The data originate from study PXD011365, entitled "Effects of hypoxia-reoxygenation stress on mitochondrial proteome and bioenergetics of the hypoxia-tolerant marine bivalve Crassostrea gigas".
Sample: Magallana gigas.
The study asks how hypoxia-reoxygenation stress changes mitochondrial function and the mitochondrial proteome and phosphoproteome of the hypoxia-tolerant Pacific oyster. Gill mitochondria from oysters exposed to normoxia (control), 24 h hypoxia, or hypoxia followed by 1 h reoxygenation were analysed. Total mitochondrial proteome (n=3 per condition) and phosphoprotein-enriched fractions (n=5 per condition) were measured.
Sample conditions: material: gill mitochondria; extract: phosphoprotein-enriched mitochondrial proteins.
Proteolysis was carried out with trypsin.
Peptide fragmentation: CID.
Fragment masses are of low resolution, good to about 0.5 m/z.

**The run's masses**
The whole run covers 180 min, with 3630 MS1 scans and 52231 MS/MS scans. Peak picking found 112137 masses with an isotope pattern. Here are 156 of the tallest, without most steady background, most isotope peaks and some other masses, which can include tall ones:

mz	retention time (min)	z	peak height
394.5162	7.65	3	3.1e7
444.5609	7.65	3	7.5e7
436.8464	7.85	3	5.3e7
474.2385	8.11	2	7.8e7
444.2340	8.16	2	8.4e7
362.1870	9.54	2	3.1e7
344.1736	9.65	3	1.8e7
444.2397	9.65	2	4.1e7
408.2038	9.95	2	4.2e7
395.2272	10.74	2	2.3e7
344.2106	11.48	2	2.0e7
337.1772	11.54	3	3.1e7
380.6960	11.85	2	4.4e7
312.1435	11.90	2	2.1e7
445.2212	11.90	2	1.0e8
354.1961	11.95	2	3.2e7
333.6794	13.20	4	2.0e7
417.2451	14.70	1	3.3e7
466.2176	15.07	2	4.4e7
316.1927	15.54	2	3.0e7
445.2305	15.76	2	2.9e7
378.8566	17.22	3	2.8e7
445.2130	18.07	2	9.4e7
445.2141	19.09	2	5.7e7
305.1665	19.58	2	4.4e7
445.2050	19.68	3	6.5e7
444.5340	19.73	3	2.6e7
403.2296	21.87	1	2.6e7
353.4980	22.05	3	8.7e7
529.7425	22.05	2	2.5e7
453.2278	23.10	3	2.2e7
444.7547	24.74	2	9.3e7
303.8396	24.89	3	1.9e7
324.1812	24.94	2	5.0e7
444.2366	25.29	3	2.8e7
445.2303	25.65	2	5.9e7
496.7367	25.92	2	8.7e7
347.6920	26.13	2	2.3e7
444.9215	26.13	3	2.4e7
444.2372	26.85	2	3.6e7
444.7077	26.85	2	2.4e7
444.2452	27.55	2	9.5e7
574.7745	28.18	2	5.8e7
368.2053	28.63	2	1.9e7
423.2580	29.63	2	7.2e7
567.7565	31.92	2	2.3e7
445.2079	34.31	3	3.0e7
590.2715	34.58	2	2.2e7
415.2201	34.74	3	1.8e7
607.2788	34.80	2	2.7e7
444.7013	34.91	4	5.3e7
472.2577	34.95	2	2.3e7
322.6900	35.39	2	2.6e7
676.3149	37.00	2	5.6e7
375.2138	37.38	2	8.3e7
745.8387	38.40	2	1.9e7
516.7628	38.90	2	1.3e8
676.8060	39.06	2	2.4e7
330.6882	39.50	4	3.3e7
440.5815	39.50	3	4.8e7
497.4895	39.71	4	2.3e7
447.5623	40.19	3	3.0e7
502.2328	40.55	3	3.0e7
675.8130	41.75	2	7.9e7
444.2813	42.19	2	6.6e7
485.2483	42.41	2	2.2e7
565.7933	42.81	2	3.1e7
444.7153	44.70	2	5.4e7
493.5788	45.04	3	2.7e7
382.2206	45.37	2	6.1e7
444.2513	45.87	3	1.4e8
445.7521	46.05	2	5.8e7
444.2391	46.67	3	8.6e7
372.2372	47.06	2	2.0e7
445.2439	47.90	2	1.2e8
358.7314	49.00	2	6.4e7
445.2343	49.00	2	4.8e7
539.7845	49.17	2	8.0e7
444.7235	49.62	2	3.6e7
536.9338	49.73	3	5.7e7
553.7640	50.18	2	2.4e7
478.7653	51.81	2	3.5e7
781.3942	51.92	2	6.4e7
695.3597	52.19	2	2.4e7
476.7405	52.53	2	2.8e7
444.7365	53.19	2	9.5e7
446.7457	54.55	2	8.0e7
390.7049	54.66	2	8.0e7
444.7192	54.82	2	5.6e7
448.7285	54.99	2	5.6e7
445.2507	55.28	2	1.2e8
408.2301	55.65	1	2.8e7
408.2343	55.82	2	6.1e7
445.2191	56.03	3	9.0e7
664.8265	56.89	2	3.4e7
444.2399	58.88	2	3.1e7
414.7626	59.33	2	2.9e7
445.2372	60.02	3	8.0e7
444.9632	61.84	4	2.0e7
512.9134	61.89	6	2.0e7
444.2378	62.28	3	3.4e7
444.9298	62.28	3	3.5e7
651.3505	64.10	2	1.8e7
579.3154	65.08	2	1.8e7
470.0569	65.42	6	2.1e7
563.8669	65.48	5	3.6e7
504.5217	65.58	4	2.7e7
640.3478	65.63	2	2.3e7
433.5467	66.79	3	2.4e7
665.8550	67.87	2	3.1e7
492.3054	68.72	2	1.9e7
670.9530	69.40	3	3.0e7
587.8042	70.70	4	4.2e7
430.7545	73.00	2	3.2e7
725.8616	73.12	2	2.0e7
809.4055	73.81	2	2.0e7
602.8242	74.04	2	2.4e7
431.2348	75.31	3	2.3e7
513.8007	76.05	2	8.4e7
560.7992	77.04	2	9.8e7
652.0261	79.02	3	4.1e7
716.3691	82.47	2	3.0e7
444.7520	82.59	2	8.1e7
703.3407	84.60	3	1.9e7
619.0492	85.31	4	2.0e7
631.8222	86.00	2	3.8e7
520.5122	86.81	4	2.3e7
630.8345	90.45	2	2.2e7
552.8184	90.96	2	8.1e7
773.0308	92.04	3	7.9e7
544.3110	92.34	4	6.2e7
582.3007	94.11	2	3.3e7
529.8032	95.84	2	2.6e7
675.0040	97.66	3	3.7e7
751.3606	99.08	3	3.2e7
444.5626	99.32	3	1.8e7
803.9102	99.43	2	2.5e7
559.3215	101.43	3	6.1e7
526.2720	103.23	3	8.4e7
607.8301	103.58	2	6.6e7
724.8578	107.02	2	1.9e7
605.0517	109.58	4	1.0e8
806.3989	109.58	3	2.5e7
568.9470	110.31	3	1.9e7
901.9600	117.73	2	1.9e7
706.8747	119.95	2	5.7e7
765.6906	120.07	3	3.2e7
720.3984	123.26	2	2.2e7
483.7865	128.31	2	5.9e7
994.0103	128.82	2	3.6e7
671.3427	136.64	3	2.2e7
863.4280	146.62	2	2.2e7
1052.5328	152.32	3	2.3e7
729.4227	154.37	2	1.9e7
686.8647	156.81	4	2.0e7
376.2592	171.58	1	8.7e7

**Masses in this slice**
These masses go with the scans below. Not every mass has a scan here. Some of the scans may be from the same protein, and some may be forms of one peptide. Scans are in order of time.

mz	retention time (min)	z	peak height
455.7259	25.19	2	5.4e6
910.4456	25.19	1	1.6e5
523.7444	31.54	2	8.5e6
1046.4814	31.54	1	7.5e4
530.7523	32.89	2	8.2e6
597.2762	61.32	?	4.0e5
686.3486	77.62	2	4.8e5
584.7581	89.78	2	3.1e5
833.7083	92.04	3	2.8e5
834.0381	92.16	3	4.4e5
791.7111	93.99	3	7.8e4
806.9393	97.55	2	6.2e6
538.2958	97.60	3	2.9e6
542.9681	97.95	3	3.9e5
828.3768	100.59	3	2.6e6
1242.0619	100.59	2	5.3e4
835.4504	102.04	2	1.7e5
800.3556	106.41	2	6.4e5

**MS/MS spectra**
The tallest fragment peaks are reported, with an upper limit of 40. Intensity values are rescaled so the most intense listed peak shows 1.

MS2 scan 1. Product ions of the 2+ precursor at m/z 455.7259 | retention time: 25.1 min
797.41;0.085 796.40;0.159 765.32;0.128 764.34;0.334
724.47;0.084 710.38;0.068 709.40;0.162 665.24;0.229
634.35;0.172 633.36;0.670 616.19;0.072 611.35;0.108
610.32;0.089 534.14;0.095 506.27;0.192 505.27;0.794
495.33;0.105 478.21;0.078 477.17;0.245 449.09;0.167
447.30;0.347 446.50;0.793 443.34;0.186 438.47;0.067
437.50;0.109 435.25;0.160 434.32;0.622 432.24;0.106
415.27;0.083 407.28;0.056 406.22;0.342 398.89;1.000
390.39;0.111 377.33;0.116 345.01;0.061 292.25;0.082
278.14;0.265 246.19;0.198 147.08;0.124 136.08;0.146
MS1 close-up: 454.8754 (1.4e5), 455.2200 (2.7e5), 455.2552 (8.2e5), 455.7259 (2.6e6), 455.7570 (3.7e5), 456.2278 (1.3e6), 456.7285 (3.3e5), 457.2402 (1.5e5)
Proposed sequence: GGYQAGMVK
How sure: 0.99
Lower-ranked matches: -
Protein: Mammalian ependymin-related protein 1 (A0A8W8LRI1, Magallana gigas)
Fragment matches: 398.89 -> y7++, 505.27 -> y5, 446.50 -> p-H2O++, 633.36 -> y6, 434.32 -> y4, 406.22 -> b4, 764.34 -> b8, 278.14 -> b3, 477.17 -> b5, 665.24 -> b7, 246.19 -> y2, 506.27 -> y5 isotope, 634.35 -> y6 isotope, 435.25 -> y4 isotope, 796.40 -> y7, 136.08 -> imm. Y, 765.32 -> b8 isotope, 147.08 -> y1, 377.33 -> y3, 534.14 -> b6, 797.41 -> y7 isotope, 478.21 -> b5 isotope, 616.19 -> y6-NH3, 407.28 -> b4 isotope

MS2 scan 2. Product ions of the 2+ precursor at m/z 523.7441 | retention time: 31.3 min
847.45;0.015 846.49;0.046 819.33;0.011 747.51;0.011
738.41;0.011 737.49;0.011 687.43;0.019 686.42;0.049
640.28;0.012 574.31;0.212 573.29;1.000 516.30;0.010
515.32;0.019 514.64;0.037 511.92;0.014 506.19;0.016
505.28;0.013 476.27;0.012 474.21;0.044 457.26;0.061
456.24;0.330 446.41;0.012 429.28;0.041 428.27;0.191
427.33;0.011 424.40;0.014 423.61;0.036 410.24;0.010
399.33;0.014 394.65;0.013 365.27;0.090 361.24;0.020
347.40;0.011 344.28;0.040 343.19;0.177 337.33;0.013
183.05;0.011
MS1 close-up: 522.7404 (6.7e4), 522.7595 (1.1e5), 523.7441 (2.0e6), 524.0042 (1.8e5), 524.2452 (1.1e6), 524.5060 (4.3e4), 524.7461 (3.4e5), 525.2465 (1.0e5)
Proposed sequence: EAC(+57.02)IPEEAK
How sure: 0.99
Lower-ranked matches: -
Protein: Mammalian ependymin-related protein 1 (A0A8W8LRI1, Magallana gigas)
Fragment matches: 573.29 -> y5, 456.24 -> b4-H2O, 574.31 -> y5 isotope, 343.19 -> b3-H2O, 686.42 -> y6, 846.49 -> y7, 474.21 -> b4, 514.64 -> p-H2O++, 423.61 -> y7++, 361.24 -> b3, 687.43 -> y6 isotope, 847.45 -> y7 isotope

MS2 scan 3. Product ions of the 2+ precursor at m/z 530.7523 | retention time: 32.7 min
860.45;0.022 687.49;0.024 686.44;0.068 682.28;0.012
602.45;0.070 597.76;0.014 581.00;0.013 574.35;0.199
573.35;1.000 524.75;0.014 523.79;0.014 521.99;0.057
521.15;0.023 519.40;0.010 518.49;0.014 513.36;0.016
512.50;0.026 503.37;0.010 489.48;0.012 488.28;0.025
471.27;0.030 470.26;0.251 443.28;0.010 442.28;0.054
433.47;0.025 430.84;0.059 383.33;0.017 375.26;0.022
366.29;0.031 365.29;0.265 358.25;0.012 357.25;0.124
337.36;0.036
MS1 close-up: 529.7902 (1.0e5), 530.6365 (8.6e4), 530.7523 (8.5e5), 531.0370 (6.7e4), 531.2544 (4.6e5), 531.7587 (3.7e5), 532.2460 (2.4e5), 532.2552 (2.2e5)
Proposed sequence: EAC(+71.04)IPEEAK
How sure: 0.40
Lower-ranked matches: -
Protein: Mammalian ependymin-related protein 1 (A0A8W8LRI1, Magallana gigas), if the peptide is right
Fragment matches: 573.35 -> y5, 470.26 -> b4-H2O, 574.35 -> y5 isotope, 357.25 -> b3-H2O, 686.44 -> y6, 430.84 -> y7++, 521.99 -> p-H2O++, 488.28 -> b4, 687.49 -> y6 isotope, 860.45 -> y7, 375.26 -> b3, 358.25 -> b3-H2O isotope

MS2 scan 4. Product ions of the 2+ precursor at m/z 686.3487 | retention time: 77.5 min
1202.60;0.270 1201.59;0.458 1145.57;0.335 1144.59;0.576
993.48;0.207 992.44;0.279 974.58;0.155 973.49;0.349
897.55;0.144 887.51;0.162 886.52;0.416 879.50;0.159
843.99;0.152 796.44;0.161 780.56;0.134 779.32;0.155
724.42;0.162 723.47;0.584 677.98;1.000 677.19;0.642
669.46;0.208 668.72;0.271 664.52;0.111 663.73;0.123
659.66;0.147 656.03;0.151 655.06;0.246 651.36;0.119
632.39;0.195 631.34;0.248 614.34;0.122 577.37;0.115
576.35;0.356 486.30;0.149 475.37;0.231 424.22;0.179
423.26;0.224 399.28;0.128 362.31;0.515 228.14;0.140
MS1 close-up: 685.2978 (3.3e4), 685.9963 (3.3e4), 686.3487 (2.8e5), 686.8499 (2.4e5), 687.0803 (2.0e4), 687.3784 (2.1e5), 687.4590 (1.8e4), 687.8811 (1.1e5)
Proposed sequence: (+57.02)-IGGNSYFTITNK
How sure: 0.70
Lower-ranked matches: -
Protein: Mammalian ependymin-related protein 1 (A0A8W8LRI1, Magallana gigas), if the peptide is right
Fragment matches: 677.19 -> p-H2O++, 723.47 -> y6, 1144.59 -> y10, 362.31 -> y3, 1201.59 -> y11, 886.52 -> y7, 576.35 -> y5, 973.49 -> y8, 1145.57 -> y10 isotope, 992.44 -> b9-H2O, 1202.60 -> y11 isotope, 631.34 -> b6-H2O, 475.37 -> y4, 887.51 -> y7 isotope, 724.42 -> y6 isotope, 796.44 -> b7, 879.50 -> b8-H2O, 974.58 -> y8 isotope, 779.32 -> b7-NH3, 486.30 -> b5, 897.55 -> b8, 228.14 -> b2, 399.28 -> b4, 577.37 -> y5 isotope

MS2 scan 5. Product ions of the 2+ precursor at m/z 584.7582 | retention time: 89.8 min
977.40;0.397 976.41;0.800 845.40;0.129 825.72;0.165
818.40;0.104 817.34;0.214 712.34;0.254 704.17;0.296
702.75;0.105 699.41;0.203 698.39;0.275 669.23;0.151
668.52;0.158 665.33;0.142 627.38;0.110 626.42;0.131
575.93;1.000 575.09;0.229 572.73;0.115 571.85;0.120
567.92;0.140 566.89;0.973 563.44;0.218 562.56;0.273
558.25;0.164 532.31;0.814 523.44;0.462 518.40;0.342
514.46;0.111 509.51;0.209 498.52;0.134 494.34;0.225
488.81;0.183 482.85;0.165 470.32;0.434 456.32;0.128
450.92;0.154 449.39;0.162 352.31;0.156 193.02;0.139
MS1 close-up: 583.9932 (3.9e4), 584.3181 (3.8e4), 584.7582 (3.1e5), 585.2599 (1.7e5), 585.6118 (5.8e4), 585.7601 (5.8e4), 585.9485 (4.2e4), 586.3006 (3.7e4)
Proposed sequence: FGFLNHEMSS
How sure: 0.99
Lower-ranked matches: -
Protein: Mammalian ependymin-related protein 1 (A0A8W8LRI1, Magallana gigas)
Fragment matches: 575.93 -> p-H2O++, 532.31 -> b9++, 976.41 -> b8, 977.40 -> b8 isotope, 704.17 -> y6, 698.39 -> b6-H2O, 817.34 -> y7, 488.81 -> b8++, 482.85 -> y8++, 352.31 -> b3, 193.02 -> y2, 845.40 -> b7, 818.40 -> y7 isotope

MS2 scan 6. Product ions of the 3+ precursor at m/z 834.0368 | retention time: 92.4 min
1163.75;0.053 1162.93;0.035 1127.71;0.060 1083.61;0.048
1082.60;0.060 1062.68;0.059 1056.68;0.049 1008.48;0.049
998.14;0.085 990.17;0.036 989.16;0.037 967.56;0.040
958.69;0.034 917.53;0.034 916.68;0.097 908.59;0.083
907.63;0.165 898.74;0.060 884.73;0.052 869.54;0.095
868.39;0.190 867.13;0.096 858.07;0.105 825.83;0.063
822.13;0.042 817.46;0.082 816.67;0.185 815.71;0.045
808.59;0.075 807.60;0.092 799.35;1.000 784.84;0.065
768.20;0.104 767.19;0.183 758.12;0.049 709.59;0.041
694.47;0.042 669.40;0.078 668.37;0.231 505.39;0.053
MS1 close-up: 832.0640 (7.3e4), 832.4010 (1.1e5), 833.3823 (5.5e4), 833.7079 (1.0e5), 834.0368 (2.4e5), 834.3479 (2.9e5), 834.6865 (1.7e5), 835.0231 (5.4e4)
Proposed sequence: none found

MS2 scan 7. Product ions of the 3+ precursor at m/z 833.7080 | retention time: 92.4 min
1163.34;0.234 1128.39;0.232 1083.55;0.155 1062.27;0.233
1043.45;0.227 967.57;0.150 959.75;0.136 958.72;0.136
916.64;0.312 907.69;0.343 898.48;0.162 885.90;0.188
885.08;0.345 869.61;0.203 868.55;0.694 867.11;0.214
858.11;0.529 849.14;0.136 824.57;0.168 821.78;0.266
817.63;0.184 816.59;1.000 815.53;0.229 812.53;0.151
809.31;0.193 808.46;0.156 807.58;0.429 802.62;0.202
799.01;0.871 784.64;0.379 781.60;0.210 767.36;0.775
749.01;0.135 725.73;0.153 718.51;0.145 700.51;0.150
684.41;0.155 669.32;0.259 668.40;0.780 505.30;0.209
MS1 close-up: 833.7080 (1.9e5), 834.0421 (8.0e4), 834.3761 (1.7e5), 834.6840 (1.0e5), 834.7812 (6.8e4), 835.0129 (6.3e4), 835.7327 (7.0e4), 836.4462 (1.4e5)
Proposed sequence: AVSDTHM(+15.99)GTADDSLDVTVYQMAR
How sure: 0.90
Lower-ranked matches: -
Protein: Mammalian ependymin-related protein 1 (A0A8W8LRI1, Magallana gigas)
Fragment matches: 816.59 -> b16++, 668.40 -> y5, 767.36 -> y6, 868.55 -> y7, 858.11 -> b17-H2O++, 807.58 -> b16-H2O++, 907.69 -> b18-H2O++, 916.64 -> b18++ or b9, 669.32 -> y5 isotope, 1163.34 -> b22++, 1062.27 -> b20++, 815.53 -> b8, 867.11 -> b17++, 505.30 -> y4, 869.61 -> y7 isotope, 898.48 -> b9-H2O, 967.57 -> y8, 700.51 -> b14-H2O++

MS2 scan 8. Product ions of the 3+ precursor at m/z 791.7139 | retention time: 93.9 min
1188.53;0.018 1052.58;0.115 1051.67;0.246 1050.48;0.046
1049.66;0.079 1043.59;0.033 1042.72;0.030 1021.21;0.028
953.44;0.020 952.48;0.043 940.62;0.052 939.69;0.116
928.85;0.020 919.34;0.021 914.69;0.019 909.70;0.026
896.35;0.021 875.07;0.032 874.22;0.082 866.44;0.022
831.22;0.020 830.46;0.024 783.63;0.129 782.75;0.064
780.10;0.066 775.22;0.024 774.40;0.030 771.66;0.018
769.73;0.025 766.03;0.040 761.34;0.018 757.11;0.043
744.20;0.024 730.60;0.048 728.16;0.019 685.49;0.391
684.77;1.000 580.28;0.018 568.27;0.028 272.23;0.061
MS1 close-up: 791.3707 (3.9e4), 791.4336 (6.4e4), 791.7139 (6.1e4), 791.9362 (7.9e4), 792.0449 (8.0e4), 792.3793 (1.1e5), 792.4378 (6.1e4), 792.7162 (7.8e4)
Proposed sequence: SGMGYMSTVGYTGIE(+57.02)PGIKDPR
How sure: 0.20
Lower-ranked matches: SGMGYMSTVGYTGIEPGIK(+57.02)DPR (0.05); SGMGYMSTVGYTGIEPGIKD(+57.02)PR (0.05)
Protein: Mammalian ependymin-related protein 1 (A0A8W8LRI1, Magallana gigas), if the peptide is right
Fragment matches (first sequence): 685.49 -> y6, 1051.67 -> b20++, 939.69 -> y17++, 874.22 -> y16++, 1049.66 -> y19++, 780.10 -> y14++, 272.23 -> y2, 730.60 -> y13++, 1042.72 -> b20-H2O++, 1021.21 -> y18++, 830.46 -> y15++, 896.35 -> b9-H2O

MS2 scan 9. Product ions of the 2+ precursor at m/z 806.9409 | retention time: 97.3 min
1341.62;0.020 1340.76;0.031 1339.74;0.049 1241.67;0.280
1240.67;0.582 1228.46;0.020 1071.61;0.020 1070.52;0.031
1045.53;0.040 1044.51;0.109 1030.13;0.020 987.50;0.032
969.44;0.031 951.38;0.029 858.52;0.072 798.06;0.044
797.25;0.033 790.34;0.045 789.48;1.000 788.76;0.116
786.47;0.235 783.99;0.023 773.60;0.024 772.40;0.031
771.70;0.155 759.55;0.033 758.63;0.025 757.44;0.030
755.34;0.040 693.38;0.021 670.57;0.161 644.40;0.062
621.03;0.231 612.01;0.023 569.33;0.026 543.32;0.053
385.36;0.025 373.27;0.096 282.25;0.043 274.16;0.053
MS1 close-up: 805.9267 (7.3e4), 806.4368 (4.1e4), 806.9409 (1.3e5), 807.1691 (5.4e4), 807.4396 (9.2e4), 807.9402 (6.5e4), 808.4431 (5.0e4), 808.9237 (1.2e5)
Proposed sequence: LC(+57.02)VPVGETITGTLPR
How sure: 0.99
Lower-ranked matches: -
Protein: Mammalian ependymin-related protein 1 (A0A8W8LRI1, Magallana gigas)
Fragment matches: 1240.67 -> y12, 1241.67 -> y12 isotope, 621.03 -> y12++, 670.57 -> y13++, 1044.51 -> y10, 373.27 -> b3, 858.52 -> y8, 644.40 -> y6, 543.32 -> y5, 274.16 -> b2, 1339.74 -> y13, 798.06 -> p-H2O++, 1045.53 -> y10 isotope, 755.34 -> b7, 987.50 -> y9, 969.44 -> b9, 1340.76 -> y13 isotope, 1070.52 -> b10, 757.44 -> y7, 951.38 -> b9-H2O, 569.33 -> b5, 385.36 -> y3, 1228.46 -> b12, 1071.61 -> b10 isotope

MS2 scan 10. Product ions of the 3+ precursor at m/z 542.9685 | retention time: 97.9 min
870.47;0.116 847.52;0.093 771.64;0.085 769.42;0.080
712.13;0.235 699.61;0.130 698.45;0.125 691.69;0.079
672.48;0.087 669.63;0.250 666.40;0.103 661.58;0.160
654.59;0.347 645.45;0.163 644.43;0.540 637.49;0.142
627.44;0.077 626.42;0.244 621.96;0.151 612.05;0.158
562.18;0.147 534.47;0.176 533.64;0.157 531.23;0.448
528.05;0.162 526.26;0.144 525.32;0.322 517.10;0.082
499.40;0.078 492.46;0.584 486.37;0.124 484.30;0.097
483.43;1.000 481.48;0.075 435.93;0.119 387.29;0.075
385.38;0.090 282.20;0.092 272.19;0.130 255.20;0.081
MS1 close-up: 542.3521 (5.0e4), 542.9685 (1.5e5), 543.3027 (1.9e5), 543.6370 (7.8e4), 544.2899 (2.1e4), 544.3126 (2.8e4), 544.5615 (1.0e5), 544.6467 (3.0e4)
Compared with scan 9, this peptide measures about 14.02 Da heavier. Shared peaks include that scan's y6. Moved by the same mass: that scan's b3 to 387.29, b7 to 769.42.
Proposed sequence: LC(+71.04)VPVGETITGTLPR
How sure: 0.70
Lower-ranked matches: -
Protein: Mammalian ependymin-related protein 1 (A0A8W8LRI1, Magallana gigas), if the peptide is right
Fragment matches: 483.43 -> b9-H2O++, 492.46 -> b9++, 644.43 -> y6, 525.32 -> y5-H2O, 669.63 -> b13-H2O++, 626.42 -> y6-H2O, 645.45 -> y6 isotope, 621.96 -> b12++, 526.26 -> y5-H2O isotope, 272.19 -> y2, 486.37 -> y4, 435.93 -> b8++, 870.47 -> b8, 385.38 -> y3 or b7++, 255.20 -> y2-NH3, 769.42 -> b7, 387.29 -> b3

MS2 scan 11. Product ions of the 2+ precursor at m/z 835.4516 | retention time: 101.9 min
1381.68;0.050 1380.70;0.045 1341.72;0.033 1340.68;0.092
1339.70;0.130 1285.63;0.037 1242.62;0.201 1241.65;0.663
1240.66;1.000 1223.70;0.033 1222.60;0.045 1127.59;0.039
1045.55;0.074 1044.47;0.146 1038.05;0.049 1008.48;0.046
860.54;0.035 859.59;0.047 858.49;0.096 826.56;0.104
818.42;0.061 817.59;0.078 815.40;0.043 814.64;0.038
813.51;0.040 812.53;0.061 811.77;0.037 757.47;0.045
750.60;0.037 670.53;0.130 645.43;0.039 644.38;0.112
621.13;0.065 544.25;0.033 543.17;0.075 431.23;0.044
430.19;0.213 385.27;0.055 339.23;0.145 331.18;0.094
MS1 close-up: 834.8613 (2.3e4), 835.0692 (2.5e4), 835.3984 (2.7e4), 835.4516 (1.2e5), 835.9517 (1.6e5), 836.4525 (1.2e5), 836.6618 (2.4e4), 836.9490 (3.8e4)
Compared with scan 9, this peptide measures about 57.02 Da heavier. Shared peaks include scan 9's y5, y6, y7, y8, y10, y12, y13 and y13++. Moved by the same mass: scan 9's b2 to 331.18, b3 to 430.19, b7 to 812.53, b10 to 1127.59, b12 to 1285.63.
Proposed sequence: (+57.02)-LC(+57.02)VPVGETITGTLPR
How sure: 0.85
Lower-ranked matches: -
Protein: Mammalian ependymin-related protein 1 (A0A8W8LRI1, Magallana gigas)
Fragment matches: 1240.66 -> y12, 1241.65 -> y12 isotope, 430.19 -> b3, 1044.47 -> y10, 670.53 -> y13++, 1339.70 -> y13, 644.38 -> y6, 826.56 -> p-H2O++, 858.49 -> y8, 331.18 -> b2, 1340.68 -> y13 isotope, 543.17 -> y5, 1045.55 -> y10 isotope, 812.53 -> b7, 385.27 -> y3, 1381.68 -> b13-NH3, 859.59 -> y8 isotope, 1008.48 -> b9-H2O, 1380.70 -> b13-H2O, 1222.60 -> y12-H2O, 757.47 -> y7, 431.23 -> b3 isotope, 813.51 -> b7 isotope, 1127.59 -> b10, 645.43 -> y6 isotope, 1285.63 -> b12, 750.60 -> y14++, 544.25 -> y5 isotope

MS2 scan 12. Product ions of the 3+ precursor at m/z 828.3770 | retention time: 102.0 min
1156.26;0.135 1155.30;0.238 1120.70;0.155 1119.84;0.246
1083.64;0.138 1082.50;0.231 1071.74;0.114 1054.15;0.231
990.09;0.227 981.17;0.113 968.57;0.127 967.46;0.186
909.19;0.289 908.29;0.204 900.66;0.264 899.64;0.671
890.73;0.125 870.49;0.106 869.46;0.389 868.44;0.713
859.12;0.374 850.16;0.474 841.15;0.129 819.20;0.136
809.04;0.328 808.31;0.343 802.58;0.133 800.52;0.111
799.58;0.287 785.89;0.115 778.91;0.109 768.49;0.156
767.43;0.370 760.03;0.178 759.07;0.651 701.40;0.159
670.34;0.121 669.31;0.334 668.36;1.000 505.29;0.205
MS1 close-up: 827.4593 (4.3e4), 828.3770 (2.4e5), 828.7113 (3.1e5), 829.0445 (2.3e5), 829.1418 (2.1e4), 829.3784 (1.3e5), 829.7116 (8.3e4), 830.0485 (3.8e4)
Relative to scan 7, the neutral mass is about 15.99 Da lighter. Shared peaks include scan 7's y4, y5, y6, y7 and y8. Shifted by that mass, divided by the ion's charge: scan 7's b16++ to 808.31, b17++ to 859.12, b20++ to 1054.15, b22++ to 1155.30.
Proposed sequence: AVSDTHMGTADDSLDVTVYQMAR
How sure: 0.99
Lower-ranked matches: -
Protein: Mammalian ependymin-related protein 1 (A0A8W8LRI1, Magallana gigas)
Fragment matches: 668.36 -> y5, 868.44 -> y7, 899.64 -> b18-H2O++, 759.07 -> b15++, 869.46 -> y7 isotope, 859.12 -> b17++, 767.43 -> y6, 808.31 -> b16++, 669.31 -> y5 isotope, 1119.84 -> b21++, 1155.30 -> b22++, 1082.50 -> y9, 1054.15 -> b20++, 990.09 -> b19++, 505.29 -> y4, 967.46 -> y8, 701.40 -> b14++, 768.49 -> y6 isotope, 1083.64 -> y9 isotope, 968.57 -> y8 isotope, 981.17 -> b19-H2O++

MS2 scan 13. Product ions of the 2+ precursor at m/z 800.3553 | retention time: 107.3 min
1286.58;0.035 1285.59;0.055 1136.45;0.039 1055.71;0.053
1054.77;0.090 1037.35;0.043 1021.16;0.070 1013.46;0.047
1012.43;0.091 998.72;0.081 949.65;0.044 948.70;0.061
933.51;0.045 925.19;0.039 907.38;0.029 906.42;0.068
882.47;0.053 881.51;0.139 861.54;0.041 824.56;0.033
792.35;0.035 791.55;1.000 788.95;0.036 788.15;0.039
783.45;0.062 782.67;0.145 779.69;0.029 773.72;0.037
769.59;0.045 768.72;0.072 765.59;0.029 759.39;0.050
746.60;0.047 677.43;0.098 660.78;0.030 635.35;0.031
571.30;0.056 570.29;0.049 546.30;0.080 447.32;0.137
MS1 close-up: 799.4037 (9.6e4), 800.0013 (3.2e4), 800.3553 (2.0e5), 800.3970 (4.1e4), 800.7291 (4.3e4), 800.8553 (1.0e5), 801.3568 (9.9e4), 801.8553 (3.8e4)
Proposed sequence: QWTGDMGFMVGTNR
How sure: 0.99
Lower-ranked matches: -
Protein: Mammalian ependymin-related protein 1 (A0A8W8LRI1, Magallana gigas)
Fragment matches: 791.55 -> p-H2O++, 881.51 -> y8, 447.32 -> y4, 677.43 -> y6, 1012.43 -> y9, 546.30 -> y5, 906.42 -> b8-NH3, 571.30 -> b5-NH3, 1285.59 -> y12, 882.47 -> y8 isotope, 759.39 -> b7-NH3, 570.29 -> b5-H2O, 1013.46 -> y9 isotope, 1136.45 -> b10-NH3, 1286.58 -> y12 isotope, 824.56 -> y7, 907.38 -> b8-NH3 isotope

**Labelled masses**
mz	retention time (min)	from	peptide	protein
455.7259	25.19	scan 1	GGYQAGMVK	Mammalian ependymin-related protein 1 (A0A8W8LRI1)
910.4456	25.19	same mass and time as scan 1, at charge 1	GGYQAGMVK	Mammalian ependymin-related protein 1 (A0A8W8LRI1)
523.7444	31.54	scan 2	EAC(+57.02)IPEEAK	Mammalian ependymin-related protein 1 (A0A8W8LRI1)
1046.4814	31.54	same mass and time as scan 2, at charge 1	EAC(+57.02)IPEEAK	Mammalian ependymin-related protein 1 (A0A8W8LRI1)
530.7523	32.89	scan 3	EAC(+71.04)IPEEAK (only a guess)	Mammalian ependymin-related protein 1 (A0A8W8LRI1), if the peptide is right
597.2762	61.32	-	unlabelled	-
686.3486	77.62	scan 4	(+57.02)-IGGNSYFTITNK (uncertain)	Mammalian ependymin-related protein 1 (A0A8W8LRI1), if the peptide is right
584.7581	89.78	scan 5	FGFLNHEMSS	Mammalian ependymin-related protein 1 (A0A8W8LRI1)
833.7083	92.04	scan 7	AVSDTHM(+15.99)GTADDSLDVTVYQMAR	Mammalian ependymin-related protein 1 (A0A8W8LRI1)
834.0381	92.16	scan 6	unlabelled	-
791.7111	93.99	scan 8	SGMGYMSTVGYTGIE(+57.02)PGIKDPR (only a guess)	Mammalian ependymin-related protein 1 (A0A8W8LRI1), if the peptide is right
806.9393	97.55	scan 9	LC(+57.02)VPVGETITGTLPR	Mammalian ependymin-related protein 1 (A0A8W8LRI1)
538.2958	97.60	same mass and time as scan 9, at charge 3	LC(+57.02)VPVGETITGTLPR	Mammalian ependymin-related protein 1 (A0A8W8LRI1)
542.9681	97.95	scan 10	LC(+71.04)VPVGETITGTLPR (uncertain)	Mammalian ependymin-related protein 1 (A0A8W8LRI1), if the peptide is right
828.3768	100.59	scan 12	AVSDTHMGTADDSLDVTVYQMAR	Mammalian ependymin-related protein 1 (A0A8W8LRI1)
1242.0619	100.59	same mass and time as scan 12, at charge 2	AVSDTHMGTADDSLDVTVYQMAR	Mammalian ependymin-related protein 1 (A0A8W8LRI1)
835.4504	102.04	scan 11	(+57.02)-LC(+57.02)VPVGETITGTLPR	Mammalian ependymin-related protein 1 (A0A8W8LRI1)
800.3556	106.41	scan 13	QWTGDMGFMVGTNR	Mammalian ependymin-related protein 1 (A0A8W8LRI1)

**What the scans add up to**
- Scans 1, 2, 5, 7, 9, 11, 12 and 13: 6 peptides of Mammalian ependymin-related protein 1 (A0A8W8LRI1, Magallana gigas). These scans cover residues 28-41, 45-53, 109-140, 155-169 and 214-223 of its 225 residues. Scans 3, 4, 8 and 10 may belong here too.